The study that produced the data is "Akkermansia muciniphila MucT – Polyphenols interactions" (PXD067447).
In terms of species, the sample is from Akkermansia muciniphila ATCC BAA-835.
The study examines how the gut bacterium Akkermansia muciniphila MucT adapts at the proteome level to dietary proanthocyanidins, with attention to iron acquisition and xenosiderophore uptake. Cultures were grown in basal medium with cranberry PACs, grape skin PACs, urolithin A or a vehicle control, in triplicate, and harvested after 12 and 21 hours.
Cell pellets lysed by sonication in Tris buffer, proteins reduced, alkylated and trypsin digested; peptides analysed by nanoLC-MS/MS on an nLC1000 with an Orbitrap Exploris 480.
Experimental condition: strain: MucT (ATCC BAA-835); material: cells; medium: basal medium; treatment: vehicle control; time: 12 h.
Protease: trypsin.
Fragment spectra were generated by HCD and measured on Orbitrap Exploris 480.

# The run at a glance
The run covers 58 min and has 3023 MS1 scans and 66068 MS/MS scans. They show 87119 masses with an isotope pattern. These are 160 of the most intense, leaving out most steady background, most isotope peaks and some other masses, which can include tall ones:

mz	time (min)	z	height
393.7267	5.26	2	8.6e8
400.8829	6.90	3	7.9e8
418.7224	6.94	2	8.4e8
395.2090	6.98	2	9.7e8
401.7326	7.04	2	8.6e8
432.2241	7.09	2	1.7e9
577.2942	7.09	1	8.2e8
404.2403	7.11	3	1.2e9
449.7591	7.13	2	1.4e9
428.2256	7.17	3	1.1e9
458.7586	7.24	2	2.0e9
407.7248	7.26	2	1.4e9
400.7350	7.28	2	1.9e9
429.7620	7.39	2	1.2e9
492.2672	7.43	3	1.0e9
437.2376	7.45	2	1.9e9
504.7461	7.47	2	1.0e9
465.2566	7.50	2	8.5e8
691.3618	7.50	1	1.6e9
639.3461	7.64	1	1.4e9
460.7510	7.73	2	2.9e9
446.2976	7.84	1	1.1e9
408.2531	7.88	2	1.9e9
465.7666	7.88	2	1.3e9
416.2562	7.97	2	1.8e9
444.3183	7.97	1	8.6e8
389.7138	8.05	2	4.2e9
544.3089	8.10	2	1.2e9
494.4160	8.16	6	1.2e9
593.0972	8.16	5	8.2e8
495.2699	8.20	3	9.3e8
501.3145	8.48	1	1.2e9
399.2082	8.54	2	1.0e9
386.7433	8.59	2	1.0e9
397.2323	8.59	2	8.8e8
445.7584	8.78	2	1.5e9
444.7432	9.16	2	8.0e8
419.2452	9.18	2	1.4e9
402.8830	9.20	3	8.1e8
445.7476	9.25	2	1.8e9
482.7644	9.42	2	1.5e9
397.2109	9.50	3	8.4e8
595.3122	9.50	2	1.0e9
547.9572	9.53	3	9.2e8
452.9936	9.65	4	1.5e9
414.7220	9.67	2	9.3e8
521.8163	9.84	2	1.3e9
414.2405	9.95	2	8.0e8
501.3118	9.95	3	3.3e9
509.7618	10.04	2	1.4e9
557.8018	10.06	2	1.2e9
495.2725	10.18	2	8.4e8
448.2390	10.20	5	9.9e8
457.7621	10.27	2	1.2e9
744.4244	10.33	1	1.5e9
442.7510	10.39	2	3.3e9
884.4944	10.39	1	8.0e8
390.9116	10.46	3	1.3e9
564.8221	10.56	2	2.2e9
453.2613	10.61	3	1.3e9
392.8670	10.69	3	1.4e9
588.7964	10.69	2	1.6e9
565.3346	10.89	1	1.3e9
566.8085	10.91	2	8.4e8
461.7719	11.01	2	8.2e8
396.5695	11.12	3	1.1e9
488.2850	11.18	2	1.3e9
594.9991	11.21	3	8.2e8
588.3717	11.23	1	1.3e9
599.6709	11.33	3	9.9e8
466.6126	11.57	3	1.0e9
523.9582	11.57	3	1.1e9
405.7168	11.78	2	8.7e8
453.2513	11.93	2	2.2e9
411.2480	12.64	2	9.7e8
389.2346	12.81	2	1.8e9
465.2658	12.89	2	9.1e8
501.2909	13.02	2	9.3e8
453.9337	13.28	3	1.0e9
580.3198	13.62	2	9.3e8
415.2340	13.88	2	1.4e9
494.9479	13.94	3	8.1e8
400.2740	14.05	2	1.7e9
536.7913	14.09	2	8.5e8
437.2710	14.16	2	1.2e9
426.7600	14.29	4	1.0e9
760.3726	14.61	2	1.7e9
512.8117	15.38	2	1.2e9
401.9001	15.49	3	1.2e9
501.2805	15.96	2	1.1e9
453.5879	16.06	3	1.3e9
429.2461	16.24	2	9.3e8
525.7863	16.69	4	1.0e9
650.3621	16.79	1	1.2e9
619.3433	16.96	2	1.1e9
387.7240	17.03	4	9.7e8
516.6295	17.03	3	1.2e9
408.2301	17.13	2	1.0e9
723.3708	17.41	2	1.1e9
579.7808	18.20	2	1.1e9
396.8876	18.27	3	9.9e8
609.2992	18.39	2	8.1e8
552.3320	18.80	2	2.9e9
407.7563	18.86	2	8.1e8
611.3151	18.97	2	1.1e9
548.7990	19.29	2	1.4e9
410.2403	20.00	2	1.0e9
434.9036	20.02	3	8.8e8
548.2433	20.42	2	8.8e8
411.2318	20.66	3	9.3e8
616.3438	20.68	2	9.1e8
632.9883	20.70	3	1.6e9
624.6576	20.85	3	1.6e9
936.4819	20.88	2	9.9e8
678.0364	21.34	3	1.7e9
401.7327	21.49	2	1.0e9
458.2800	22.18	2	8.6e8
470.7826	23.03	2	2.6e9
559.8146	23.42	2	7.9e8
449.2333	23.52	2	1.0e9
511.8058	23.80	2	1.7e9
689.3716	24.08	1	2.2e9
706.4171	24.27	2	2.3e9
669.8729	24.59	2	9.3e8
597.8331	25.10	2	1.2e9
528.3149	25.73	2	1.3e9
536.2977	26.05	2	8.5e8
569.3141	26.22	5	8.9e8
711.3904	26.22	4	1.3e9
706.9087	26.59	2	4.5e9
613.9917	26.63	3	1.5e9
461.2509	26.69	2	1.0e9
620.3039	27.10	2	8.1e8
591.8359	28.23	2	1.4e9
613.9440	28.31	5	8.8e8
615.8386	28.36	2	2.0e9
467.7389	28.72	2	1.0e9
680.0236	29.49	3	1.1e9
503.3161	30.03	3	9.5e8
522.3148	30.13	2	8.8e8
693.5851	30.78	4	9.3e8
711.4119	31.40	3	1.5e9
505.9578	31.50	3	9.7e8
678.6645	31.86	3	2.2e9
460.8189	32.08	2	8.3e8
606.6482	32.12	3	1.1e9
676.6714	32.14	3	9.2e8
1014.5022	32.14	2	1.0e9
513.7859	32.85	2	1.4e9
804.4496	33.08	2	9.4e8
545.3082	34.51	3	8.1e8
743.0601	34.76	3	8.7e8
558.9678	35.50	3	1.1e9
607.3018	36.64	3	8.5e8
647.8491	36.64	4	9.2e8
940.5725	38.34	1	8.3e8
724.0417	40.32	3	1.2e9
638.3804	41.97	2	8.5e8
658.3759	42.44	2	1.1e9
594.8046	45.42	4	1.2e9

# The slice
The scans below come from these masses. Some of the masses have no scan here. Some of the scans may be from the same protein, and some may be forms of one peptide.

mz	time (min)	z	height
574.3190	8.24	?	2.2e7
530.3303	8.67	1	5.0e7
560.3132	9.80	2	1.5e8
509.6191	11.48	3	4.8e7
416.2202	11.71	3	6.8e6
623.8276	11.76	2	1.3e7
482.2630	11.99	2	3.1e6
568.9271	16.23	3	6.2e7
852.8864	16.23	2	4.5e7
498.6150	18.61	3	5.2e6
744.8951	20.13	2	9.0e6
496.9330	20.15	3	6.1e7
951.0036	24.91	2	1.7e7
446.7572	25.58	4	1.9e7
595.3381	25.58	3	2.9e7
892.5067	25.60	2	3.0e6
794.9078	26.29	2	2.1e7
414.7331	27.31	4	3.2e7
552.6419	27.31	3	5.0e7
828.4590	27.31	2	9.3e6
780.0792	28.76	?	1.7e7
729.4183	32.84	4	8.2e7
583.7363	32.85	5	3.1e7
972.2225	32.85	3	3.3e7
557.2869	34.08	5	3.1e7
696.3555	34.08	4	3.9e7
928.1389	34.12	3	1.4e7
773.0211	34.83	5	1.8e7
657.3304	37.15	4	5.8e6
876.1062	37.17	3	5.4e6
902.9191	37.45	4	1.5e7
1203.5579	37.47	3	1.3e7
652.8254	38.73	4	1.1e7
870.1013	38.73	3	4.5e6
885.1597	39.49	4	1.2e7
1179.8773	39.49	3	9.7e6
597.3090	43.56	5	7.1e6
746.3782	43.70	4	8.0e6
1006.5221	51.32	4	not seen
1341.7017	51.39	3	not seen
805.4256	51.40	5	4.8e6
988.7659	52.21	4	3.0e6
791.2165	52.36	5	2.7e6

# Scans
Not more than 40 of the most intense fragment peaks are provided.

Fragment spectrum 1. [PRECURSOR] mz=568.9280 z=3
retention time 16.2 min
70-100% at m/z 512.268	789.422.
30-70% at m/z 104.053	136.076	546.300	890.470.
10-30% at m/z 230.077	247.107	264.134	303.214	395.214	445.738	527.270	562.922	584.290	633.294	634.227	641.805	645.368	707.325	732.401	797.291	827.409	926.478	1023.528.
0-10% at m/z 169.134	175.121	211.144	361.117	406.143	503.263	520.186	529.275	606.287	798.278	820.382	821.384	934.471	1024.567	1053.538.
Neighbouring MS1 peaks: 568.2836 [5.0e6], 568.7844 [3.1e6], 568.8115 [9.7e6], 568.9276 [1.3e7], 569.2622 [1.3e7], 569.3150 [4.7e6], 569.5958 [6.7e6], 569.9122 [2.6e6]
Annotation: 175.121 is y1 +R, 303.214 is y2 +K, 546.300 is y4 +NE, 645.368 is y5 +V, 732.401 is y6 +S, 789.422 is y7 +G, 395.214 is y7²⁺, 890.470 is y8 +T, 445.738 is y8²⁺, 1053.538 is y9 +Y, 527.270 is y9²⁺, 584.290 is y10²⁺ +N, 641.805 is y11²⁺ +D, 707.325 is y12²⁺ +M, 529.275 is y4-NH3, 633.294 is y11-NH3²⁺, 406.143 is b3-NH3, 520.186 is b4-H2O, 634.227 is b5-H2O, 797.291 is b6-H2O, 798.278 is b6-NH3, 264.134 is a2, 562.922 is parent-H2O³⁺, 230.077 is internal-DN, 361.117 is internal-MDN, 104.053 is immonium M, 136.076 is immonium Y
Peptide call: QYMDNYTGSVNEKR
Posterior probability: 0.99

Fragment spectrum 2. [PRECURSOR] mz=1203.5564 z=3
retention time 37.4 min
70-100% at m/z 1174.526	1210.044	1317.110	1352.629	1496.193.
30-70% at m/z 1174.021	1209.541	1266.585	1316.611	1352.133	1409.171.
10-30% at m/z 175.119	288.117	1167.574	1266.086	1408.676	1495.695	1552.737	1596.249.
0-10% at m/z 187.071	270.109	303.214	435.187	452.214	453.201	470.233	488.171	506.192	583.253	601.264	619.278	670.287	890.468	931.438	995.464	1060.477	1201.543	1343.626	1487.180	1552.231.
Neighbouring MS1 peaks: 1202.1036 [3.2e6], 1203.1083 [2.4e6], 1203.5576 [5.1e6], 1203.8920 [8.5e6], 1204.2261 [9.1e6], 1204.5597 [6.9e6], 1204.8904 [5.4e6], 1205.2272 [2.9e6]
Relative to scan 1, this peptide measures about 1903.89 Da heavier. Recurring here: that scan's y1, y2 and y8.
Annotation: 175.119 is y1 +R, 303.214 is y2 +K, 890.468 is y8, 1167.574 is y10 +NY, 995.464 is y16²⁺, 1174.021 is y19²⁺ +PME, 1209.541 is y20²⁺ +A, 1266.086 is y21²⁺ +L, 1316.611 is y22²⁺ +T, 1352.133 is y23²⁺ +A, 1408.676 is y24²⁺ +L, 1495.695 is y25²⁺ +C(pam), 1552.231 is y26²⁺ +L, 187.071 is b2 +GE, 288.117 is b3 +T, 506.192 is b5 +MS, 619.278 is b6 +L, 1343.626 is y23-NH3²⁺, 1487.180 is y25-NH3²⁺, 270.109 is b3-H2O, 601.264 is b6-H2O, 1060.477 is b10-H2O, 1174.526 is y19²⁺ iso1, 1210.044 is y20²⁺ iso1, 1266.585 is y21²⁺ iso1, 1317.110 is y22²⁺ iso1, 1352.629 is y23²⁺ iso1, 1409.171 is y24²⁺ iso1
Peptide call: GETMSLC(pam)LATLAPMEERQYMDNYTGSVNEKR
Posterior probability: 0.90

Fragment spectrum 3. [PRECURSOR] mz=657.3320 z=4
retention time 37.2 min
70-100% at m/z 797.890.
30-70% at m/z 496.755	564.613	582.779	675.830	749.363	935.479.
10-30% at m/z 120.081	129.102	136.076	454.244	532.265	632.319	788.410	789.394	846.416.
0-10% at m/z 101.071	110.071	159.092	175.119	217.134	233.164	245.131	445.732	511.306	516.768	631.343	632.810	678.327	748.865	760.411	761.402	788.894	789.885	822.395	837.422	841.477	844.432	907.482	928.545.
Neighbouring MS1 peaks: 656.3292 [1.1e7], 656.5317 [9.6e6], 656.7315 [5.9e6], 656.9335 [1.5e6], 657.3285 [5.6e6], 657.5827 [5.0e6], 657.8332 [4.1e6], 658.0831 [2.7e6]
Annotation: 175.119 is y1 +R, 678.327 is y6, 496.755 is y9²⁺ +TGR, 582.779 is y11²⁺ +GD, 632.319 is y12²⁺ +V, 675.830 is y13²⁺ +S, 749.363 is y14²⁺ +F, 797.890 is y15²⁺ +P, 532.265 is y15³⁺, 846.416 is y16²⁺ +P, 564.613 is y16³⁺, 511.306 is b4, 788.410 is b6 +YN, 935.479 is b7 +F, 516.768 is b8²⁺ +P, 233.164 is a2, 760.411 is a6, 907.482 is a7, 217.134 is internal-FP-CO, 245.131 is internal-FP, 101.071 is immonium Q, 110.071 is immonium H, 120.081 is immonium F, 136.076 is immonium Y
Peptide call: FILHYNFPPFSVGDTGRFGGQNR
Posterior probability: 0.99

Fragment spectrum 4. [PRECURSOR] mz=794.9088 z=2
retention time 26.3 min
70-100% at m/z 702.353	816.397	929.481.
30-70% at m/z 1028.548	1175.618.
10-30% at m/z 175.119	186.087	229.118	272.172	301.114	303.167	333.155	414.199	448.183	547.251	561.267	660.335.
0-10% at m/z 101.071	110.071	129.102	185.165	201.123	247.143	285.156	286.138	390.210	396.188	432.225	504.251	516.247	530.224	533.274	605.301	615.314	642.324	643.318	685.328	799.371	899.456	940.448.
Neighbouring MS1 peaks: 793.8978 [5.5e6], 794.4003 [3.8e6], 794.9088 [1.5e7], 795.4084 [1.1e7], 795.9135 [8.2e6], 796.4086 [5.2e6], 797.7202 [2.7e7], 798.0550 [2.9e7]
Annotation: 175.119 is y1 +R, 390.210 is y3 +SQ, 504.251 is y4 +N, 605.301 is y5 +T, 702.353 is y6 +P, 816.397 is y7 +N, 929.481 is y8 +I, 1028.548 is y9 +V, 1175.618 is y10 +F, 229.118 is b2 +ID, 286.138 is b3 +G, 414.199 is b4 +Q, 561.267 is b5 +F, 660.335 is b6 +V, 685.328 is y6-NH3, 799.371 is y7-NH3, 396.188 is b4-H2O, 642.324 is b6-H2O, 201.123 is a2, 533.274 is a5, 186.087 is internal-GQ, 247.143 is internal-FV, 301.114 is internal-DGQ, 333.155 is internal-GQF, 432.225 is internal-GQFV, 448.183 is internal-DGQF, 101.071 is immonium Q
Peptide call: IDGQFVINPTNSQR
Posterior probability: 0.99

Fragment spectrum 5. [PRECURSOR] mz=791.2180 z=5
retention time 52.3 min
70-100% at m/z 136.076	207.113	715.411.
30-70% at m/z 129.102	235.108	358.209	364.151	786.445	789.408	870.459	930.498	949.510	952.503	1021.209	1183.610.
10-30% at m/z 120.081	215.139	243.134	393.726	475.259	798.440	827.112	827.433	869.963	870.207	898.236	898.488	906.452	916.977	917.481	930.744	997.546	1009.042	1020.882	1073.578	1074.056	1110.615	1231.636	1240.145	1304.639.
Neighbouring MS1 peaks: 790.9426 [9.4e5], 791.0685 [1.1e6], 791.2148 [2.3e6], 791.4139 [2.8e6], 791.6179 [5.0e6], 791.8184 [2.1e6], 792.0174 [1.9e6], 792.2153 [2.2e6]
Annotation: 715.411 is y6, 358.209 is y6²⁺, 786.445 is y7 +A, 393.726 is y7²⁺, 949.510 is y8 +Y, 475.259 is y8²⁺, 916.977 is y16²⁺, 952.503 is y17²⁺ +A, 1009.042 is y18²⁺ +I, 1073.578 is y19²⁺ +E, 1183.610 is y21²⁺ +GY, 789.408 is y21³⁺, 1240.145 is y22²⁺ +I, 827.112 is y22³⁺, 1020.882 is y27³⁺, 235.108 is b2 +AY, 364.151 is b3 +E, 1231.636 is b11, 207.113 is a2, 215.139 is internal-EL-CO, 243.134 is internal-EL, 136.076 is immonium Y, 917.481 is y16²⁺ iso1, 1021.209 is y27³⁺ iso1
Peptide call: AYELCLAKPELLEIGYEIAGDRIEEAIYAPSKVER
Posterior probability: 0.90

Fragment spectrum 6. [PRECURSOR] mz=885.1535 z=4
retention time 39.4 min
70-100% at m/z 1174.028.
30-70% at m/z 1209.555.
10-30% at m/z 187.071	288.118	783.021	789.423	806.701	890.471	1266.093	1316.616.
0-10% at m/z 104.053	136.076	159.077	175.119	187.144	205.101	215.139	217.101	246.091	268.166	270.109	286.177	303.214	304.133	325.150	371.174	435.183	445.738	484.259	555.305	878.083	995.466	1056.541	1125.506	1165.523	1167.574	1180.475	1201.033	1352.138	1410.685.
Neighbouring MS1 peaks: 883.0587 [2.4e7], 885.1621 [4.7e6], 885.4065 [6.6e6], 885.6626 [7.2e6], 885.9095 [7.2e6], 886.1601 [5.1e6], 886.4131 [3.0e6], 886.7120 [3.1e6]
Compared with scan 2, the neutral mass is about 71.06 Da lighter. Shared peaks include scan 2's y8, y10, y16²⁺, y19²⁺, y20²⁺, y21²⁺, y22²⁺ and y23²⁺.
Annotation: 175.119 is y1 +R, 303.214 is y2 +K, 789.423 is y7, 890.471 is y8 +T, 445.738 is y8²⁺, 1167.574 is y10 +NY, 995.466 is y16²⁺, 1125.506 is y18²⁺ +ME, 1174.028 is y19²⁺ +P, 783.021 is y19³⁺, 1209.555 is y20²⁺ +A, 806.701 is y20³⁺, 1266.093 is y21²⁺ +L, 1316.616 is y22²⁺ +T, 878.083 is y22³⁺, 1352.138 is y23²⁺ +A, 187.071 is b2 +GE, 288.118 is b3 +T, 1165.523 is y19-NH3²⁺, 1201.033 is y20-NH3²⁺, 270.109 is b3-H2O, 159.077 is a2, 187.144 is internal-TL-CO, 215.139 is internal-TL, 217.101 is internal-LC, 268.166 is internal-LAT-H2O, 286.177 is internal-LAT, 304.133 is internal-SLC, 104.053 is immonium M, 136.076 is immonium Y
Peptide call: GETMSLCLATLAPMEERQYMDNYTGSVNEKR
Posterior probability: 0.90

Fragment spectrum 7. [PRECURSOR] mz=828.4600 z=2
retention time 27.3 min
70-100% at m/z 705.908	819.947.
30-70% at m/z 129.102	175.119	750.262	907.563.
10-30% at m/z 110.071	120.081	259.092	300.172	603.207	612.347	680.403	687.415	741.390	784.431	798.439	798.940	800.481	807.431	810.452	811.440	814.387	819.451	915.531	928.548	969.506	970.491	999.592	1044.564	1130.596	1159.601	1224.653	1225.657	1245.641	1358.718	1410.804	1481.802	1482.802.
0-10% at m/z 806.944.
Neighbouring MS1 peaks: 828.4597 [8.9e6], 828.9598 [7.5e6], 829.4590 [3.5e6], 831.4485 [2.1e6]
Annotation: 175.119 is y1 +R, 687.415 is y6, 915.531 is y8 +VE, 1044.564 is y9 +E, 1159.601 is y10 +D, 612.347 is b6, 741.390 is b7 +E, 969.506 is b9 +VE, 1224.653 is b12 +AAI, 1481.802 is b14 +KE, 798.439 is y7-H2O, 1482.802 is y13-NH3, 129.102 is a2, 819.451 is parent-H2O²⁺, 819.947 is parent-NH3²⁺, 1225.657 is b12 iso1
Peptide call: VGALRDEVEAAIKER
Posterior probability: 0.90

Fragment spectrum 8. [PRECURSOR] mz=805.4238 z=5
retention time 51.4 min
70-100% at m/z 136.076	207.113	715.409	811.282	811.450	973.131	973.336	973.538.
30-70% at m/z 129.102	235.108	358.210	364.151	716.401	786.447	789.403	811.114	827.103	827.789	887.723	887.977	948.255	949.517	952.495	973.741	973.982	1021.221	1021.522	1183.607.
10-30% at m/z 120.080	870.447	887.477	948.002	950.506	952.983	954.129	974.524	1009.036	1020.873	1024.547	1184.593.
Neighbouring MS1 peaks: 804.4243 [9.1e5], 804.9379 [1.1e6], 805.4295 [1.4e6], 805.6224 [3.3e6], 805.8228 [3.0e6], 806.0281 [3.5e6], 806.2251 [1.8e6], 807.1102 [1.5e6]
Annotation: 715.409 is y6, 358.210 is y6²⁺, 786.447 is y7 +A, 949.517 is y8 +Y, 952.495 is y17²⁺, 1009.036 is y18²⁺ +I, 1183.607 is y21²⁺ +GYE, 789.403 is y21³⁺, 827.103 is y22³⁺ +I, 1020.873 is y27³⁺, 235.108 is b2 +AY, 364.151 is b3 +E, 207.113 is a2, 136.076 is immonium Y
Peptide call: AYELC(pam)LAKPELLEIGYEIAGDRIEEAIYAPSKVER
Posterior probability: 0.30

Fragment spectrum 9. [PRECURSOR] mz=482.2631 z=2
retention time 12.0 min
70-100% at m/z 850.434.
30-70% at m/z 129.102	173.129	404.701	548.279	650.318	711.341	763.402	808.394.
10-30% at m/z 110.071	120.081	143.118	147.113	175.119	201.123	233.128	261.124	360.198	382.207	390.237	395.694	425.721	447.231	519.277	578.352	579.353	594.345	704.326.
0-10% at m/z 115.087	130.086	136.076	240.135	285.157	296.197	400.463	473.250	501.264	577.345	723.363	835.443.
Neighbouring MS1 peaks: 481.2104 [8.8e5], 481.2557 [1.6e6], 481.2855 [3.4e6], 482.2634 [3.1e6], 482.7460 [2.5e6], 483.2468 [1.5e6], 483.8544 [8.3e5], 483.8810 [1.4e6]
Annotation: 147.113 is y1 +K, 390.237 is y3 +KD, 519.277 is y4 +E, 650.318 is y5 +M, 763.402 is y6 +I, 382.207 is y6²⁺, 850.434 is y7 +S, 425.721 is y7²⁺, 201.123 is b2 +IS, 129.102 is y1-H2O, 130.086 is y1-NH3, 501.264 is y4-H2O, 296.197 is b3-H2O, 173.129 is a2
Peptide call: ISIMEKDK
Posterior probability: 0.99
Apparently also in the isolation window: GVPYTGAGSR (2+, m/z 482.75): 175.119 is y1, 447.231 is y5, 548.279 is y6, 711.341 is y7, 808.394 is y8

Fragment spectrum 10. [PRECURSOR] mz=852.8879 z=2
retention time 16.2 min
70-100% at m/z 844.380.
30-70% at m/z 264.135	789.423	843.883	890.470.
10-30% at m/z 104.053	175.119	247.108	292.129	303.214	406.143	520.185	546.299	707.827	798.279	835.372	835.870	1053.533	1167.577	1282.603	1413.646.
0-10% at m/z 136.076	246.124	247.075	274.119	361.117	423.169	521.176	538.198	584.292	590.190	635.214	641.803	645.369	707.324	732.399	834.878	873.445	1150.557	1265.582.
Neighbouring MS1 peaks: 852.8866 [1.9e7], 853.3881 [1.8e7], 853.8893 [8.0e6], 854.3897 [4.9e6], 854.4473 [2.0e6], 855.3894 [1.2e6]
The same neutral mass as scan 1, in a different charge state and at about the same time. Recurring here: that scan's y5, y6, y7, y8, y9, y10²⁺, y11²⁺ and y12²⁺.
Annotation: 175.119 is y1 +R, 303.214 is y2 +K, 546.299 is y4 +NE, 645.369 is y5 +V, 732.399 is y6 +S, 789.423 is y7 +G, 890.470 is y8 +T, 1053.533 is y9 +Y, 1167.577 is y10 +N, 584.292 is y10²⁺, 1282.603 is y11 +D, 641.803 is y11²⁺, 1413.646 is y12 +M, 707.324 is y12²⁺, 292.129 is b2 +QY, 423.169 is b3 +M, 538.198 is b4 +D, 873.445 is y8-NH3, 1150.557 is y10-NH3, 1265.582 is y11-NH3, 274.119 is b2-H2O, 406.143 is b3-NH3, 520.185 is b4-H2O, 635.214 is b5-NH3, 798.279 is b6-NH3, 264.135 is a2, 843.883 is parent-H2O²⁺, 844.380 is parent-NH3²⁺, 247.075 is internal-MD, 361.117 is internal-MDN, 104.053 is immonium M, 136.076 is immonium Y, 707.827 is y12²⁺ iso1
Peptide call: QYMDNYTGSVNEKR
Posterior probability: 0.99

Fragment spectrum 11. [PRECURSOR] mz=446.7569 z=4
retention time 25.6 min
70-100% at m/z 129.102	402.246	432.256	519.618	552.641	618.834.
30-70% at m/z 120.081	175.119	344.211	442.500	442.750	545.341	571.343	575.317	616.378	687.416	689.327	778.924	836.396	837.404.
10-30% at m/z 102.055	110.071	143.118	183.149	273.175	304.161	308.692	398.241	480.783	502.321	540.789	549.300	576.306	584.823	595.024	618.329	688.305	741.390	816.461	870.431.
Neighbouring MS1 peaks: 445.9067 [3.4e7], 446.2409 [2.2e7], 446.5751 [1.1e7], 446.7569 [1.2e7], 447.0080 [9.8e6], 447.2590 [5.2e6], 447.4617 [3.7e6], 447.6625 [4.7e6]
Annotation: 175.119 is y1 +R, 304.161 is y2 +E, 432.256 is y3 +K, 545.341 is y4 +I, 273.175 is y4²⁺, 616.378 is y5 +A, 308.692 is y5²⁺, 687.416 is y6 +A, 344.211 is y6²⁺, 816.461 is y7 +E, 778.924 is y14²⁺, 519.618 is y14³⁺, 552.641 is y15³⁺ +V, 549.300 is b10²⁺, 584.823 is b11²⁺ +A, 540.789 is b10-NH3²⁺, 576.306 is b11-NH3²⁺, 442.500 is parent-NH3⁴⁺, 102.055 is immonium E, 442.750 is parent-NH3⁴⁺ iso1
Peptide call: KVGALRDEVEAAIKER
Posterior probability: 0.99

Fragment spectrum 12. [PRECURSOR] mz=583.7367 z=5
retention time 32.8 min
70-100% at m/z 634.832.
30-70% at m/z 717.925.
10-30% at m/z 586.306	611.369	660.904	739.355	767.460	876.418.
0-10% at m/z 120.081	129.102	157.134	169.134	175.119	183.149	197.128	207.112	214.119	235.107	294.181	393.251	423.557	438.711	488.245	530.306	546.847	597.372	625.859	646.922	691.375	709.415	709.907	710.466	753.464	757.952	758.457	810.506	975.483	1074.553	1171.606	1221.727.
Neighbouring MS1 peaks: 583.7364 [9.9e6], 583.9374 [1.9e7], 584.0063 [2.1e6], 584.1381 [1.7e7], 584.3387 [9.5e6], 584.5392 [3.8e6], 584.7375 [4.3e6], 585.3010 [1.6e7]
Annotation: 175.119 is y1 +R, 739.355 is y7, 876.418 is y8 +H, 438.711 is y8²⁺, 975.483 is y9 +V, 488.245 is y9²⁺, 1074.553 is y10 +V, 1171.606 is y11 +P, 586.306 is y11²⁺, 634.832 is y12²⁺ +P, 423.557 is y12³⁺, 691.375 is y13²⁺ +L, 710.466 is b6, 546.847 is b10²⁺, 1221.727 is b11 +E, 611.369 is b11²⁺, 660.904 is b12²⁺ +V, 717.925 is b13²⁺ +N, 767.460 is b14²⁺ +V, 709.415 is b13-NH3²⁺, 758.457 is b14-H2O²⁺, 157.134 is a2, 169.134 is internal-PV-CO, 197.128 is internal-PV, 214.119 is internal-VN, 294.181 is internal-PPV, 393.251 is internal-PPVV, 530.306 is internal-PPVVH, 120.081 is immonium F
Peptide call: ALKQLRPLTAEVNVLPPVVHGSAMFAR
Posterior probability: 0.99

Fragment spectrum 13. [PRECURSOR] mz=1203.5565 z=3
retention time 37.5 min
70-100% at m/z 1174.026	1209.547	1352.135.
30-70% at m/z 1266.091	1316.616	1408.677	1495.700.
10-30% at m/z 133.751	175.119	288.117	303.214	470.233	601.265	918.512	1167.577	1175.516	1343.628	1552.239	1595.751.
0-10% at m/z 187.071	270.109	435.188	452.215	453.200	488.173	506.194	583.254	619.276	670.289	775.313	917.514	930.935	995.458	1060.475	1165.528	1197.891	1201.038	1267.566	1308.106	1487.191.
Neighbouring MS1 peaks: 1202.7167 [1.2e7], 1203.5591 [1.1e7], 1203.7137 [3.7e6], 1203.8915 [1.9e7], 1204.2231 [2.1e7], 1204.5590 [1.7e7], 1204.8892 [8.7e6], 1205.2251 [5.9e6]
Same precursor as scan 2 and at about the same time. Shared peaks include that scan's y19²⁺, y20²⁺, y21²⁺, y22²⁺, y23²⁺, y24²⁺, y25²⁺ and y26²⁺.
Annotation: 175.119 is y1 +R, 303.214 is y2 +K, 1167.577 is y10, 930.935 is y15²⁺, 995.458 is y16²⁺ +E, 1174.026 is y19²⁺ +PME, 1209.547 is y20²⁺ +A, 1266.091 is y21²⁺ +L, 1316.616 is y22²⁺ +T, 1352.135 is y23²⁺ +A, 1408.677 is y24²⁺ +L, 1495.700 is y25²⁺ +C(pam), 1552.239 is y26²⁺ +L, 1595.751 is y27²⁺ +S, 187.071 is b2 +GE, 288.117 is b3 +T, 506.194 is b5 +MS, 619.276 is b6 +L, 1201.038 is y20-NH3²⁺, 1308.106 is y22-NH3²⁺, 1343.628 is y23-NH3²⁺, 1487.191 is y25-NH3²⁺, 270.109 is b3-H2O, 601.265 is b6-H2O, 775.313 is b7-H2O, 1060.475 is b10-H2O, 1197.891 is parent-NH3³⁺
Peptide call: GETMSLC(pam)LATLAPMEERQYMDNYTGSVNEKR
Posterior probability: 0.90

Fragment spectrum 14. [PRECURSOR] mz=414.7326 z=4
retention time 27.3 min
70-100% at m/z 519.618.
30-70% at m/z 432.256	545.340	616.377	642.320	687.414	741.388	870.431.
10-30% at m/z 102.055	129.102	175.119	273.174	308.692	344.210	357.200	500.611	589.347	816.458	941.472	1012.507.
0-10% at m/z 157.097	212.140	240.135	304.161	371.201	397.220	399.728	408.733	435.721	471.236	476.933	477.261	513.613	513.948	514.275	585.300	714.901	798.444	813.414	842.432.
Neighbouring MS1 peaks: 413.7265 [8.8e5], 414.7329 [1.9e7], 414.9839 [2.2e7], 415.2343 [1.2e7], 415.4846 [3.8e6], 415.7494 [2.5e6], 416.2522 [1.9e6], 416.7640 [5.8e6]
The same neutral mass as scan 7, at another charge and at about the same time. The peaks in common include that scan's b7, y1 and y6.
Annotation: 175.119 is y1 +R, 304.161 is y2 +E, 432.256 is y3 +K, 545.340 is y4 +I, 273.174 is y4²⁺, 616.377 is y5 +A, 308.692 is y5²⁺, 687.414 is y6 +A, 344.210 is y6²⁺, 816.458 is y7 +E, 408.733 is y7²⁺, 476.933 is y12³⁺, 500.611 is y13³⁺ +A, 519.618 is y14³⁺ +G, 157.097 is b2 +VG, 741.388 is b7, 371.201 is b7²⁺, 798.444 is y7-H2O, 399.728 is y7-H2O²⁺, 514.275 is y9-NH3²⁺, 129.102 is a2, 102.055 is immonium E
Peptide call: VGALRDEVEAAIKER
Posterior probability: 0.99

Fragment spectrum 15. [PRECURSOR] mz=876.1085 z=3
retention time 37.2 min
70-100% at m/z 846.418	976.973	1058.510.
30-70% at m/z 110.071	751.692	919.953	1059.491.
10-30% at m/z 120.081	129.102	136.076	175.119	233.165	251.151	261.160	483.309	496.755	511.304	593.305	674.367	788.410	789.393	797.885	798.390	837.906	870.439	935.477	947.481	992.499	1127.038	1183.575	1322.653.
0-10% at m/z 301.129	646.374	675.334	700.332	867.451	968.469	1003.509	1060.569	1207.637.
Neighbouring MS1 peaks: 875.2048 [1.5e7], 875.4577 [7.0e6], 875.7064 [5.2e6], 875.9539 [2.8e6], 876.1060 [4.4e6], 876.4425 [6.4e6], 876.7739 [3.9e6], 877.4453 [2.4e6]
Same neutral mass as scan 3, at another charge and at about the same time. Shared peaks include that scan's b4, b6, b7, y1, y9²⁺, y15²⁺ and y16²⁺.
Annotation: 175.119 is y1 +R, 992.499 is y9, 496.755 is y9²⁺, 797.885 is y15²⁺, 846.418 is y16²⁺ +P, 919.953 is y17²⁺ +F, 976.973 is y18²⁺ +N, 1058.510 is y19²⁺ +Y, 1127.038 is y20²⁺ +H, 751.692 is y20³⁺, 1183.575 is y21²⁺ +L, 261.160 is b2 +FI, 511.304 is b4 +LH, 674.367 is b5 +Y, 788.410 is b6 +N, 935.477 is b7 +F, 837.906 is y16-NH3²⁺, 233.165 is a2, 483.309 is a4, 646.374 is a5, 251.151 is internal-LH, 301.129 is internal-HY, 110.071 is immonium H, 120.081 is immonium F, 136.076 is immonium Y, 798.390 is y15²⁺ iso1
Peptide call: FILHYNFPPFSVGDTGRFGGQNR
Posterior probability: 0.90

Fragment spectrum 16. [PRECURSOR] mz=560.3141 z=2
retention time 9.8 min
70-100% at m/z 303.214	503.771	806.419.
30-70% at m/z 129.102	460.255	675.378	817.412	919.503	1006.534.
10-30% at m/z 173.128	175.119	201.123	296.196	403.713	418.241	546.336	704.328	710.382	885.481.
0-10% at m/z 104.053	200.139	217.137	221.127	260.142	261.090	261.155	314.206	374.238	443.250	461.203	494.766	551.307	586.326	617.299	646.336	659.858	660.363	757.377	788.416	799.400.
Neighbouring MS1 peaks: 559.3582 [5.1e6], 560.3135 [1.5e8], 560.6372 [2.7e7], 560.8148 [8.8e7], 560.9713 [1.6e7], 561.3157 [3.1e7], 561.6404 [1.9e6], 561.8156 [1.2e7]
Compared with scan 9, this peptide measures about 156.10 Da heavier. Shared peaks include that scan's b2. Moved by the same mass: scan 9's y1 to 303.214 (y2 here), y3 to 546.336 (y4 here), y4 to 675.378 (y5 here), y5 to 806.419 (y6 here), y6 to 919.503 (y7 here).
Annotation: 175.119 is y1 +R, 303.214 is y2 +K, 418.241 is y3 +D, 546.336 is y4 +K, 675.378 is y5 +E, 806.419 is y6 +M, 403.713 is y6²⁺, 919.503 is y7 +I, 460.255 is y7²⁺, 1006.534 is y8 +S, 503.771 is y8²⁺, 201.123 is b2 +IS, 314.206 is b3 +I, 817.412 is b7, 494.766 is y8-H2O²⁺, 296.196 is b3-H2O, 799.400 is b7-H2O, 173.128 is a2, 551.307 is parent-H2O²⁺, 261.090 is internal-ME, 461.203 is internal-SIME, 104.053 is immonium M
Peptide call: ISIMEKDKR
Posterior probability: 0.99

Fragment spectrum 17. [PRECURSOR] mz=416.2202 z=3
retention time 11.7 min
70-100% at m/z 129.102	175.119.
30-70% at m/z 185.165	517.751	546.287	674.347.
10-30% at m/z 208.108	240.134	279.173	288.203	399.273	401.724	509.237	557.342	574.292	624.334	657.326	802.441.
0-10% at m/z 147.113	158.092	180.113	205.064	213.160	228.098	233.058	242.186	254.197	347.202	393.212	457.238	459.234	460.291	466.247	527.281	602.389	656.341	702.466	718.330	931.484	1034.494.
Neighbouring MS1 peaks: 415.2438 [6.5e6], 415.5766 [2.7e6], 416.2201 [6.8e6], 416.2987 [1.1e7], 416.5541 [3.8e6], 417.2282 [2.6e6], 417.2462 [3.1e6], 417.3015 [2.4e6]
Annotation: 175.119 is y1 +R, 288.203 is y2 +L, 546.287 is y4 +EE, 674.347 is y5 +Q, 802.441 is y6 +K, 401.724 is y6²⁺, 931.484 is y7 +E, 466.247 is y7²⁺, 1034.494 is y8 +C, 517.751 is y8²⁺, 574.292 is y9²⁺ +I, 213.160 is b2 +VI, 158.092 is y1-NH3, 656.341 is y5-H2O, 657.326 is y5-NH3, 393.212 is y6-NH3²⁺, 457.238 is y7-H2O²⁺, 509.237 is y8-NH3²⁺, 185.165 is a2, 205.064 is internal-CE-CO, 233.058 is internal-CE
Peptide call: VICEKQEELR
Posterior probability: 0.50
Other candidates: VLCEKQEELR (prob. 0.50)
Mass alone cannot separate the I and L versions.

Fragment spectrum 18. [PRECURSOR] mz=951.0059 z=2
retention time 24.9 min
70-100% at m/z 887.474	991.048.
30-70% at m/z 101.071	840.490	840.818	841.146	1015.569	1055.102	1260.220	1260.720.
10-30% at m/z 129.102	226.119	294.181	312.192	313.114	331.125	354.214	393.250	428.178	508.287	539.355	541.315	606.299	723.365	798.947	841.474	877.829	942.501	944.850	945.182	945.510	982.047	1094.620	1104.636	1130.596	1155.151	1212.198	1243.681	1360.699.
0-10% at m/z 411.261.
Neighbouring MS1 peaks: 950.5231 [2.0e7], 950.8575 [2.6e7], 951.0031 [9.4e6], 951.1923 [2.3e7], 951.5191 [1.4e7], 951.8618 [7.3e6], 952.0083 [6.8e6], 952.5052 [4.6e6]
Annotation: 1360.699 is y12, 541.315 is b5, 129.102 is a2, 942.501 is parent-NH3²⁺, 101.071 is immonium Q
Peptide call: VGRIDGQFVINPTNSQR
Posterior probability: 0.60
Apparently also in the isolation window: DSQPLTVKPSSLPQKLDKPALGPNYR (3+, m/z 950.52): 331.125 is b3, 428.178 is b4, 606.299 is y5, 887.474 is y8, 1015.569 is y9, 1130.596 is y10, 1243.681 is y11

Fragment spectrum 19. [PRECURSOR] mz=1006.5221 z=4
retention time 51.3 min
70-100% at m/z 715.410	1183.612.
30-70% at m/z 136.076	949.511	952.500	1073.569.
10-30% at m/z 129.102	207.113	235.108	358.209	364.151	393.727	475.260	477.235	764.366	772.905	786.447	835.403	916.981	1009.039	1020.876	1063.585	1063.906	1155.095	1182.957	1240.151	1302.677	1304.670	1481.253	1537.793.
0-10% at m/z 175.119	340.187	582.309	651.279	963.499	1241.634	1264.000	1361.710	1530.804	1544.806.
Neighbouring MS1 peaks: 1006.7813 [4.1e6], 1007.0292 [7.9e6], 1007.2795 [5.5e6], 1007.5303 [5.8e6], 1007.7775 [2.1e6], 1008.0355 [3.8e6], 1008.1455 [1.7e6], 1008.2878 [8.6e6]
Against scan 5, the neutral mass is about 71.01 Da heavier. Shared peaks include that scan's y8²⁺, y16²⁺, y17²⁺, y18²⁺, y19²⁺, y21²⁺, y22²⁺ and y27³⁺.
Annotation: 175.119 is y1 +R, 715.410 is y6, 358.209 is y6²⁺, 786.447 is y7 +A, 393.727 is y7²⁺, 949.511 is y8 +Y, 475.260 is y8²⁺, 916.981 is y16²⁺, 952.500 is y17²⁺ +A, 1009.039 is y18²⁺ +I, 1073.569 is y19²⁺ +E, 1155.095 is y20²⁺ +Y, 1183.612 is y21²⁺ +G, 1240.151 is y22²⁺ +I, 1304.670 is y23²⁺ +E, 1530.804 is y27²⁺, 1020.876 is y27³⁺, 1182.957 is y31³⁺, 235.108 is b2 +AY, 364.151 is b3 +E, 477.235 is b4 +L, 651.279 is b5 +C(pam), 764.366 is b6 +L, 835.403 is b7 +A, 963.499 is b8 +K, 1302.677 is b11 +PEL, 1544.806 is b13 +LE, 772.905 is b13²⁺, 1481.253 is b26²⁺, 1537.793 is b27²⁺ +I, 207.113 is a2, 340.187 is internal-PEL, 136.076 is immonium Y
Peptide call: AYELC(pam)LAKPELLEIGYEIAGDRIEEAIYAPSKVER
Posterior probability: 0.90

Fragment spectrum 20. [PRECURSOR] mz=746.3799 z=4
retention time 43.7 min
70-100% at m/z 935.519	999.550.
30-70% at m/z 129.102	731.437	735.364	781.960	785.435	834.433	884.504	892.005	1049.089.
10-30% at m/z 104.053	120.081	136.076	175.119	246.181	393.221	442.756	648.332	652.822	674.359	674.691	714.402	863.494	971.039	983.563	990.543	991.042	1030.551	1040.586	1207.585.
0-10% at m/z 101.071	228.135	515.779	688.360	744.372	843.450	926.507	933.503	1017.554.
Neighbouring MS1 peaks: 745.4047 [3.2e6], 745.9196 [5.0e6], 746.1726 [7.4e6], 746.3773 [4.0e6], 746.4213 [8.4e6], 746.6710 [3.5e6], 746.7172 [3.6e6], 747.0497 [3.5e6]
Annotation: 175.119 is y1 +R, 393.221 is y3 +AF, 843.450 is y13²⁺, 834.433 is y13-H2O²⁺, 101.071 is immonium Q, 120.081 is immonium F, 136.076 is immonium Y
Peptide call: ERHPEATDFDVEQVFEYIQKKAFR
Posterior probability: 0.60
Apparently also in the isolation window: MPDVVKFFENPVVSSAVESR (3+, m/z 746.38): 648.332 is y6, 735.364 is y7, 933.503 is y9, 1030.551 is y10, 1207.585 is b10

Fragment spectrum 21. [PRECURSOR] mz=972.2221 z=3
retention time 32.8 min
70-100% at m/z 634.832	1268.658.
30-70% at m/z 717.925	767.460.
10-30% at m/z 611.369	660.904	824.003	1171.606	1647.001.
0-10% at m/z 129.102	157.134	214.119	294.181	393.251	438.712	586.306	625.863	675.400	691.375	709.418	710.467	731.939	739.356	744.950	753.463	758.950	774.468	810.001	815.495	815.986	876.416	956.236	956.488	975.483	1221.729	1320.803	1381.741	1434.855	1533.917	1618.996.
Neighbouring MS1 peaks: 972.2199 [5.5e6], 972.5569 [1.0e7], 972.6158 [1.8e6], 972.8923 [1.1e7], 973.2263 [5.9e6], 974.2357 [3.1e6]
The same neutral mass as scan 12, at another charge and at about the same time. The peaks in common include scan 12's y7, y8, y8²⁺, y9, y11, y11²⁺, y12²⁺ and y13²⁺.
Annotation: 739.356 is y7, 876.416 is y8 +H, 438.712 is y8²⁺, 975.483 is y9 +V, 1171.606 is y11 +PV, 586.306 is y11²⁺, 1268.658 is y12 +P, 634.832 is y12²⁺, 1381.741 is y13 +L, 691.375 is y13²⁺, 710.467 is b6, 1221.729 is b11, 611.369 is b11²⁺, 1320.803 is b12 +V, 660.904 is b12²⁺, 1434.855 is b13 +N, 717.925 is b13²⁺, 1533.917 is b14 +V, 767.460 is b14²⁺, 1647.001 is b15 +L, 824.003 is b15²⁺, 709.418 is b13-NH3²⁺, 758.950 is b14-NH3²⁺, 815.495 is b15-NH3²⁺, 157.134 is a2, 1618.996 is a15, 214.119 is internal-VN, 294.181 is internal-PPV, 393.251 is internal-PPVV
Peptide call: ALKQLRPLTAEVNVLPPVVHGSAMFAR
Posterior probability: 0.90

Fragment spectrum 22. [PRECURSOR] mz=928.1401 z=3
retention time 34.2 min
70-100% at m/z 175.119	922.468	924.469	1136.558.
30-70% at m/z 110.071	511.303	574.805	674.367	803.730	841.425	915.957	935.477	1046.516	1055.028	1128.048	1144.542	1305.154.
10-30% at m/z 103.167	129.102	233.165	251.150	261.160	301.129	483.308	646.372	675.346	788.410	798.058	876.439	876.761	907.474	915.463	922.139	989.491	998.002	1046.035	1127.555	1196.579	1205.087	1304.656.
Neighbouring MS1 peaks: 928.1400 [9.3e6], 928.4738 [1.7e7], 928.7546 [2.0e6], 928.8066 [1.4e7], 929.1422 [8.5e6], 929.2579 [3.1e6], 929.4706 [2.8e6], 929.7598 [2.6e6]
Against scan 15, this peptide measures about 156.09 Da heavier. Recurring here: scan 15's b2, b4, b5, b6, b7 and y1. Shifted by that mass, divided by the ion's charge: that scan's y9²⁺ to 574.805 (y10²⁺ here), y16²⁺ to 924.469 (y17²⁺ here), y17²⁺ to 998.002 (y18²⁺ here), y18²⁺ to 1055.028 (y19²⁺ here), y19²⁺ to 1136.558 (y20²⁺ here).
Annotation: 175.119 is y1 +R, 574.805 is y10²⁺, 924.469 is y17²⁺, 998.002 is y18²⁺ +F, 1055.028 is y19²⁺ +N, 1136.558 is y20²⁺ +Y, 1205.087 is y21²⁺ +H, 803.730 is y21³⁺, 841.425 is y22³⁺ +L, 261.160 is b2 +FI, 511.303 is b4 +LH, 674.367 is b5 +Y, 788.410 is b6 +N, 935.477 is b7 +F, 1304.656 is b23²⁺, 915.463 is y17-H2O²⁺, 915.957 is y17-NH3²⁺, 989.491 is y18-NH3²⁺, 1046.516 is y19-NH3²⁺, 1127.555 is y20-H2O²⁺, 1128.048 is y20-NH3²⁺, 1196.579 is y21-NH3²⁺, 233.165 is a2, 483.308 is a4, 646.372 is a5, 922.139 is parent-H2O³⁺, 922.468 is parent-NH3³⁺, 251.150 is internal-LH, 301.129 is internal-HY, 110.071 is immonium H, 1305.154 is b23²⁺ iso1
Peptide call: FILHYNFPPFSVGDTGRFGGQNRR
Posterior probability: 0.90

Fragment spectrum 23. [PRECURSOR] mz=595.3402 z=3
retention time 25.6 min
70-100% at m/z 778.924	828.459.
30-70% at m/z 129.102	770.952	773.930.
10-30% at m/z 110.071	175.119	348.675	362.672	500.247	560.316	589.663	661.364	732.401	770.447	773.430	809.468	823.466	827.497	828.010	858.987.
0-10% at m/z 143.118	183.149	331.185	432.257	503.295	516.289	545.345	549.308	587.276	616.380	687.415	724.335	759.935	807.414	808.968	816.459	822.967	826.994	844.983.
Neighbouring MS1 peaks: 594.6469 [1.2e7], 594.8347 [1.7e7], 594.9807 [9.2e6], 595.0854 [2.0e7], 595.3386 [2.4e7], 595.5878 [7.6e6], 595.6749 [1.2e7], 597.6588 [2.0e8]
Same neutral mass as scan 11, in a different charge state and at about the same time. The peaks in common include scan 11's y1, y3, y4, y5, y6, y7 and y14²⁺.
Annotation: 175.119 is y1 +R, 432.257 is y3 +KE, 545.345 is y4 +I, 616.380 is y5 +A, 687.415 is y6 +A, 816.459 is y7 +E, 778.924 is y14²⁺, 828.459 is y15²⁺ +V, 589.663 is parent-NH3³⁺
Peptide call: KVGALRDEVEAAIKER
Posterior probability: 0.99
Apparently also in the isolation window: VREDSHITIRIPAGVATGSQLR (4+, m/z 594.84): 500.247 is b4, 503.295 is y4, 560.316 is y5, 587.276 is b5, 661.364 is y6, 724.335 is b6, 732.401 is y7

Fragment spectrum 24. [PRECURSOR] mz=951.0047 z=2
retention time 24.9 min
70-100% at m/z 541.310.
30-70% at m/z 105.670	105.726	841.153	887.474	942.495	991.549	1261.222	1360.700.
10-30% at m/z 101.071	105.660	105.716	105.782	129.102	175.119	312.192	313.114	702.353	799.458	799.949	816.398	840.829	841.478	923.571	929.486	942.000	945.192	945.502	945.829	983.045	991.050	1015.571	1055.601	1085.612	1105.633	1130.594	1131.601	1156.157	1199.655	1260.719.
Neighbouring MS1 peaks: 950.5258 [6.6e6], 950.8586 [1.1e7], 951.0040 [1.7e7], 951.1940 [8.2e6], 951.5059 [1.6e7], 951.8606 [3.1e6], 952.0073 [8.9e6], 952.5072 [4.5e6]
Against scan 4, this peptide measures about 312.19 Da heavier. Shared peaks include scan 4's y1, y6, y7 and y8. Shifted by that mass: that scan's b2 to 541.310 (b5 here).
Annotation: 175.119 is y1 +R, 702.353 is y6, 816.398 is y7 +N, 929.486 is y8 +I, 1360.700 is y12, 541.310 is b5, 1085.612 is b10, 1199.655 is b11 +N, 129.102 is a2, 942.000 is parent-H2O²⁺, 942.495 is parent-NH3²⁺, 101.071 is immonium Q
Peptide call: VGRIDGQFVINPTNSQR
Posterior probability: 0.90

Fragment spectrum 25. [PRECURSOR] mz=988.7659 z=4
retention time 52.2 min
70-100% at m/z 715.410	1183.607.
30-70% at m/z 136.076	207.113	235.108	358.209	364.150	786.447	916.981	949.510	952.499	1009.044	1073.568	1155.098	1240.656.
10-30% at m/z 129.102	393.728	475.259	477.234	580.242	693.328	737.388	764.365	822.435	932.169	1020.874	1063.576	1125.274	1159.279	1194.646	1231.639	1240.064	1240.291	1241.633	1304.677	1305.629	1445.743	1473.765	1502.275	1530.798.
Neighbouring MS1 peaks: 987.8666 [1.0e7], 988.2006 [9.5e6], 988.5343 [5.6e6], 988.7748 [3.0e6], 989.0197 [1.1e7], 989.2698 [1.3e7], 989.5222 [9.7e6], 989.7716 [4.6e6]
The same neutral mass as scan 5, at another charge and at about the same time. The peaks in common include scan 5's y8, y8²⁺, y16²⁺, y17²⁺, y18²⁺, y19²⁺, y21²⁺ and y27³⁺.
Annotation: 715.410 is y6, 358.209 is y6²⁺, 786.447 is y7 +A, 393.728 is y7²⁺, 949.510 is y8 +Y, 475.259 is y8²⁺, 916.981 is y16²⁺, 952.499 is y17²⁺ +A, 1009.044 is y18²⁺ +I, 1073.568 is y19²⁺ +E, 1155.098 is y20²⁺ +Y, 1183.607 is y21²⁺ +G, 1304.677 is y23²⁺ +EI, 1530.798 is y27²⁺, 1020.874 is y27³⁺, 1063.576 is y28³⁺ +K, 1159.279 is y31³⁺ +CLA, 235.108 is b2 +AY, 364.150 is b3 +E, 477.234 is b4 +L, 580.242 is b5 +C, 693.328 is b6 +L, 764.365 is b7 +A, 1231.639 is b11, 1473.765 is b13 +LE, 737.388 is b13²⁺, 822.435 is b15²⁺ +IG, 1445.743 is b26²⁺, 1502.275 is b27²⁺ +I, 207.113 is a2, 136.076 is immonium Y
Peptide call: AYELCLAKPELLEIGYEIAGDRIEEAIYAPSKVER
Posterior probability: 0.99

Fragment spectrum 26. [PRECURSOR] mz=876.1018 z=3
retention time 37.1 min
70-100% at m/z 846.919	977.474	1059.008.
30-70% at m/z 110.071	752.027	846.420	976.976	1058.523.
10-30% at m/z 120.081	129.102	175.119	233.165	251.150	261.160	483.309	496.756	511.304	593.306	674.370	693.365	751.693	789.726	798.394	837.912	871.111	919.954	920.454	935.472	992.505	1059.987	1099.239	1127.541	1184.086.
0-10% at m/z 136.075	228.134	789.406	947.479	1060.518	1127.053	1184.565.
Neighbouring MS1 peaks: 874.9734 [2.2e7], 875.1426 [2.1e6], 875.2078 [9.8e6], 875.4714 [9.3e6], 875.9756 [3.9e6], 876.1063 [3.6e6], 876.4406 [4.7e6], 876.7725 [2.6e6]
Same neutral mass as scan 3, at another charge and at about the same time. Shared peaks include scan 3's b4, b7, y1, y9²⁺ and y16²⁺.
Annotation: 175.119 is y1 +R, 992.505 is y9, 496.756 is y9²⁺, 846.420 is y16²⁺, 919.954 is y17²⁺ +F, 976.976 is y18²⁺ +N, 751.693 is y20³⁺ +HY, 261.160 is b2 +FI, 511.304 is b4 +LH, 674.370 is b5 +Y, 935.472 is b7 +NF, 837.912 is y16-NH3²⁺, 233.165 is a2, 483.309 is a4, 110.071 is immonium H, 120.081 is immonium F, 136.075 is immonium Y, 846.919 is y16²⁺ iso1, 920.454 is y17²⁺ iso1
Peptide call: FILHYNFPPFSVGDTGRFGGQNR
Posterior probability: 0.90

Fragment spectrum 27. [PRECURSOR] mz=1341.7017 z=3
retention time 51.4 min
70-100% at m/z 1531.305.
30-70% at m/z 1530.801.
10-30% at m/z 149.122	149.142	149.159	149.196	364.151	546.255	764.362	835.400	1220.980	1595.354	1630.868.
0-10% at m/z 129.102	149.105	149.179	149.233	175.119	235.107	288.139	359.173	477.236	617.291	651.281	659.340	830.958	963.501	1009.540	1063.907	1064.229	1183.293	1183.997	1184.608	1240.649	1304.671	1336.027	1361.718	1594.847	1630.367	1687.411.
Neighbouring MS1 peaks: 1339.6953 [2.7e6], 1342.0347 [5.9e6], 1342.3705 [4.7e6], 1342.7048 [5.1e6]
Annotation: 175.119 is y1 +R, 830.958 is y14²⁺, 1304.671 is y23²⁺, 1530.801 is y27²⁺, 1594.847 is y28²⁺ +K, 1630.367 is y29²⁺ +A, 235.107 is b2 +AY, 364.151 is b3 +E, 477.236 is b4 +L, 651.281 is b5 +C(pam), 764.362 is b6 +L, 835.400 is b7 +A, 963.501 is b8 +K, 1336.027 is parent-NH3³⁺, 359.173 is internal-C(pam)LA, 1531.305 is y27²⁺ iso1, 1595.354 is y28²⁺ iso1, 1630.868 is y29²⁺ iso1
Peptide call: AYELC(pam)LAKPELLEIGYEIAGDRIEEAIYAPSKVER
Posterior probability: 0.40

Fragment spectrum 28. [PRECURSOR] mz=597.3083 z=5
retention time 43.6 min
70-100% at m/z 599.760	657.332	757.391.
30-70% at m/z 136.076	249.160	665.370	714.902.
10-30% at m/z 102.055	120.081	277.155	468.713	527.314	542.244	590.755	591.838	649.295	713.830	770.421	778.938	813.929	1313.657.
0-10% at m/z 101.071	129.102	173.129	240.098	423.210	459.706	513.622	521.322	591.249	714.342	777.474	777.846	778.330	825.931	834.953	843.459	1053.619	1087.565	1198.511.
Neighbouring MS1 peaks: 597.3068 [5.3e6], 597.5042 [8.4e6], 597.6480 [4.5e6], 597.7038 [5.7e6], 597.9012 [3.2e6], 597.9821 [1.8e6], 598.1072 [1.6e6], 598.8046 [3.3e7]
Annotation: 521.322 is y4, 777.474 is y6 +QK, 1053.619 is y8 +YI, 527.314 is y8²⁺, 591.838 is y9²⁺ +E, 665.370 is y10²⁺ +F, 714.902 is y11²⁺ +V, 778.938 is y12²⁺ +Q, 843.459 is y13²⁺ +E, 423.210 is b3 +ERH, 468.713 is b8²⁺, 542.244 is b9²⁺ +F, 1198.511 is b10 +D, 599.760 is b10²⁺, 777.846 is b13²⁺ +VEQ, 770.421 is y12-NH3²⁺, 459.706 is b8-H2O²⁺, 590.755 is b10-H2O²⁺, 591.249 is b10-NH3²⁺, 102.055 is a1, 249.160 is internal-YI-CO, 277.155 is internal-YI, 101.071 is immonium Q, 120.081 is immonium F, 136.076 is immonium Y
Peptide call: ERHPEATDFDVEQVFEYIQKKAFR
Posterior probability: 0.90

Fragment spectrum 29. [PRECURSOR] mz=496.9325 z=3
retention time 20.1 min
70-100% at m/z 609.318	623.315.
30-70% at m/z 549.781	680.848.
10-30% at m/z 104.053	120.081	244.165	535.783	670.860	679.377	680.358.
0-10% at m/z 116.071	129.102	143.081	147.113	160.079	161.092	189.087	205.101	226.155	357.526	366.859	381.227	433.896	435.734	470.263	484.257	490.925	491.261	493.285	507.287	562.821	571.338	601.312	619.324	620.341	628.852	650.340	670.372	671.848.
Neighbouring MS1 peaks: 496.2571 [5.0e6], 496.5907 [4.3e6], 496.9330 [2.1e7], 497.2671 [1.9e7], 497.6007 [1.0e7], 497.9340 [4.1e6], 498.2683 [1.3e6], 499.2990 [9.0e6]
Annotation: 147.113 is y1 +K, 244.165 is y2 +P, 619.324 is y5 +PMF, 493.285 is y8²⁺ +PLR, 571.338 is y9²⁺ +R, 381.227 is y9³⁺, 628.852 is y10²⁺ +D, 679.377 is y11²⁺ +T, 435.734 is b7²⁺, 484.257 is b8²⁺ +P, 549.781 is b9²⁺ +M, 623.315 is b10²⁺ +F, 671.848 is b11²⁺ +P, 129.102 is y1-H2O, 226.155 is y2-H2O, 562.821 is y9-NH3²⁺, 620.341 is y10-NH3²⁺, 670.372 is y11-H2O²⁺, 670.860 is y11-NH3²⁺, 205.101 is a2, 490.925 is parent-H2O³⁺, 491.261 is parent-NH3³⁺, 104.053 is immonium M, 120.081 is immonium F
Peptide call: MTDRPLRPMFPK
Posterior probability: 0.99

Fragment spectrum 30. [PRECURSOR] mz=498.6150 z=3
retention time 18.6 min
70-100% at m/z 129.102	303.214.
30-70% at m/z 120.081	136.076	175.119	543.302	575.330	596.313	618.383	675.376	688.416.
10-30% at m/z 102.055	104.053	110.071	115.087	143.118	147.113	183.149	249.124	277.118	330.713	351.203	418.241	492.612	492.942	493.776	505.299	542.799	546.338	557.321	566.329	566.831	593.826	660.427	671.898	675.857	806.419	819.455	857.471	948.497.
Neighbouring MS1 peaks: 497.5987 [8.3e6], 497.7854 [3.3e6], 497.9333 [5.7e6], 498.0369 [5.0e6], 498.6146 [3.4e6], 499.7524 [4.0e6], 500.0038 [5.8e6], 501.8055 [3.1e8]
Compared with scan 16, this peptide measures about 374.21 Da heavier. The peaks in common include scan 16's y1, y2, y3, y4, y5 and y6. Shifted by that mass: scan 16's b2 to 575.330 (b5 here), b3 to 688.416 (b6 here).
Annotation: 175.119 is y1 +R, 303.214 is y2 +K, 418.241 is y3 +D, 546.338 is y4 +K, 675.376 is y5 +E, 806.419 is y6 +M, 575.330 is b5, 688.416 is b6 +I, 819.455 is b7 +M, 948.497 is b8 +E, 596.313 is b10²⁺ +KD, 557.321 is b5-H2O, 492.612 is parent-H2O³⁺, 492.942 is parent-NH3³⁺, 102.055 is immonium E, 104.053 is immonium M, 120.081 is immonium F
Peptide call: AFRISIMEKDKR
Posterior probability: 0.99

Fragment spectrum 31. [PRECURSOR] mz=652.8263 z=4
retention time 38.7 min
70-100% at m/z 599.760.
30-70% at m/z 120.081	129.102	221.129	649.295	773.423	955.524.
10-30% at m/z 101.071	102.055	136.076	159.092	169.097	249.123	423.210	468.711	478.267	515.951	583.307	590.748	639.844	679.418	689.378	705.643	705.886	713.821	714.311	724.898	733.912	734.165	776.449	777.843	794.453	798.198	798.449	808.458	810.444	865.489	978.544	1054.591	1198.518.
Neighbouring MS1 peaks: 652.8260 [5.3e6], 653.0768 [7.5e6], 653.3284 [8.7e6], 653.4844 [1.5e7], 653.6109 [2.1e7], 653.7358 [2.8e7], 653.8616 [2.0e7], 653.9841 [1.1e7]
Against scan 28, the neutral mass is about 374.23 Da lighter. Shared peaks include scan 28's b3, b8²⁺, b10, b10²⁺ and b13²⁺. Moved by the same mass, divided by the ion's charge: that scan's y10²⁺ to 478.267 (y7²⁺ here).
Annotation: 679.418 is y5, 808.458 is y6 +E, 955.524 is y7 +F, 478.267 is y7²⁺, 1054.591 is y8 +V, 705.886 is y11²⁺ +VEQ, 423.210 is b3 +ERH, 468.711 is b8²⁺, 1198.518 is b10 +FD, 599.760 is b10²⁺, 713.821 is b12²⁺ +VE, 777.843 is b13²⁺ +Q, 129.102 is y1-H2O, 590.748 is b10-H2O²⁺, 102.055 is a1, 101.071 is immonium Q, 120.081 is immonium F, 136.076 is immonium Y
Peptide call: ERHPEATDFDVEQVFEYIQKK
Posterior probability: 0.90

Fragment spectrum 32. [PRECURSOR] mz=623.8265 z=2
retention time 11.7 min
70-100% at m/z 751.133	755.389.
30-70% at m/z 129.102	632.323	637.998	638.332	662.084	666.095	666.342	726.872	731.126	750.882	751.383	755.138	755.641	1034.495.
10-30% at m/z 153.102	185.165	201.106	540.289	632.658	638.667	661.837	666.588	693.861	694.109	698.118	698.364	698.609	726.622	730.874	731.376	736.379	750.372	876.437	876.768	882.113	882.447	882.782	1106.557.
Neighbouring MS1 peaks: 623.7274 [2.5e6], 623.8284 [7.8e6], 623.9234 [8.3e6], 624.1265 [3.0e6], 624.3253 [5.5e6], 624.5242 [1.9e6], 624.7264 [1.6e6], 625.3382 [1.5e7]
Annotation: 1034.495 is y8, 185.165 is a2
Peptide call: VICEKQEELR
Posterior probability: 0.30
Other candidates: VLCEKQEELR (prob. 0.30)
Mass alone cannot separate the I and L versions.

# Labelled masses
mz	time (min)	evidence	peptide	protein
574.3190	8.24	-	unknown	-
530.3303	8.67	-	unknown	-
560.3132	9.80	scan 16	ISIMEKDKR	pnp
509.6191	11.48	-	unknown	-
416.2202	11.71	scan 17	VICEKQEELR (I or L uncertain)	pnp
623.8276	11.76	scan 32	VICEKQEELR (only a guess)	pnp, if the peptide is right
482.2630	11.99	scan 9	ISIMEKDK	pnp
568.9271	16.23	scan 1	QYMDNYTGSVNEKR	pnp
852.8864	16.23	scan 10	QYMDNYTGSVNEKR	pnp
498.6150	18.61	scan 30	AFRISIMEKDKR	pnp
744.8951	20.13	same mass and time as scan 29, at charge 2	MTDRPLRPMFPK	pnp
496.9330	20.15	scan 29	MTDRPLRPMFPK	pnp
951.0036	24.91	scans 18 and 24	VGRIDGQFVINPTNSQR	pnp
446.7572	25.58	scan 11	KVGALRDEVEAAIKER	pnp
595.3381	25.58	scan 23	KVGALRDEVEAAIKER	pnp
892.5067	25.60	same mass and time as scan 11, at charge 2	KVGALRDEVEAAIKER	pnp
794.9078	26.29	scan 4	IDGQFVINPTNSQR	pnp
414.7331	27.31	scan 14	VGALRDEVEAAIKER	pnp
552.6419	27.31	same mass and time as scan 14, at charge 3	VGALRDEVEAAIKER	pnp
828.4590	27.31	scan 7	VGALRDEVEAAIKER	pnp
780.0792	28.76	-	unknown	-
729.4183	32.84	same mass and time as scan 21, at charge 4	ALKQLRPLTAEVNVLPPVVHGSAMFAR	pnp
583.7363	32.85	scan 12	ALKQLRPLTAEVNVLPPVVHGSAMFAR	pnp
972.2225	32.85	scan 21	ALKQLRPLTAEVNVLPPVVHGSAMFAR	pnp
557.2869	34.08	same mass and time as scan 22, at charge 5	FILHYNFPPFSVGDTGRFGGQNRR	pnp
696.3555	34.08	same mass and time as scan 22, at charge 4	FILHYNFPPFSVGDTGRFGGQNRR	pnp
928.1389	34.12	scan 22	FILHYNFPPFSVGDTGRFGGQNRR	pnp
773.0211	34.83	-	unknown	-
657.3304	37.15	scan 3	FILHYNFPPFSVGDTGRFGGQNR	pnp
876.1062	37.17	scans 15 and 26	FILHYNFPPFSVGDTGRFGGQNR	pnp
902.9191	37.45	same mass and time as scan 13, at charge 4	GETMSLC(pam)LATLAPMEERQYMDNYTGSVNEKR	pnp
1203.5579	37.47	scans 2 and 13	GETMSLC(pam)LATLAPMEERQYMDNYTGSVNEKR	pnp
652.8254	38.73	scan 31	ERHPEATDFDVEQVFEYIQKK	pnp
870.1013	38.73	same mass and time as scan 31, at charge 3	ERHPEATDFDVEQVFEYIQKK	pnp
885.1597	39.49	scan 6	GETMSLCLATLAPMEERQYMDNYTGSVNEKR	pnp
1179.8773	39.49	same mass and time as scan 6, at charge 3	GETMSLCLATLAPMEERQYMDNYTGSVNEKR	pnp
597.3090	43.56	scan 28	ERHPEATDFDVEQVFEYIQKKAFR	pnp
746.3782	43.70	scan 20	ERHPEATDFDVEQVFEYIQKKAFR (uncertain)	pnp, if the peptide is right
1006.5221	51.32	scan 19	AYELC(pam)LAKPELLEIGYEIAGDRIEEAIYAPSKVER	pnp
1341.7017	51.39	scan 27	AYELC(pam)LAKPELLEIGYEIAGDRIEEAIYAPSKVER (only a guess)	pnp, if the peptide is right
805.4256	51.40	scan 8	AYELC(pam)LAKPELLEIGYEIAGDRIEEAIYAPSKVER (only a guess)	pnp, if the peptide is right
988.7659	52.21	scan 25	AYELCLAKPELLEIGYEIAGDRIEEAIYAPSKVER	pnp
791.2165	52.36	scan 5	AYELCLAKPELLEIGYEIAGDRIEEAIYAPSKVER	pnp

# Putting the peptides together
- Scans 1, 2, 3, 4, 5, 6, 7, 9, 10, 11, 12, 13, 14, 15, 16, 17, 19, 21, 22, 23, 24, 25, 26, 28, 29, 30 and 31: 17 peptides of Polyribonucleotide nucleotidyltransferase (pnp, B2UNA9). These scans cover residues 93-104, 153-169, 213-222, 231-265, 268-314 and 319-400 of its 714 residues. Scans 8, 18, 20, 27 and 32 may belong here too.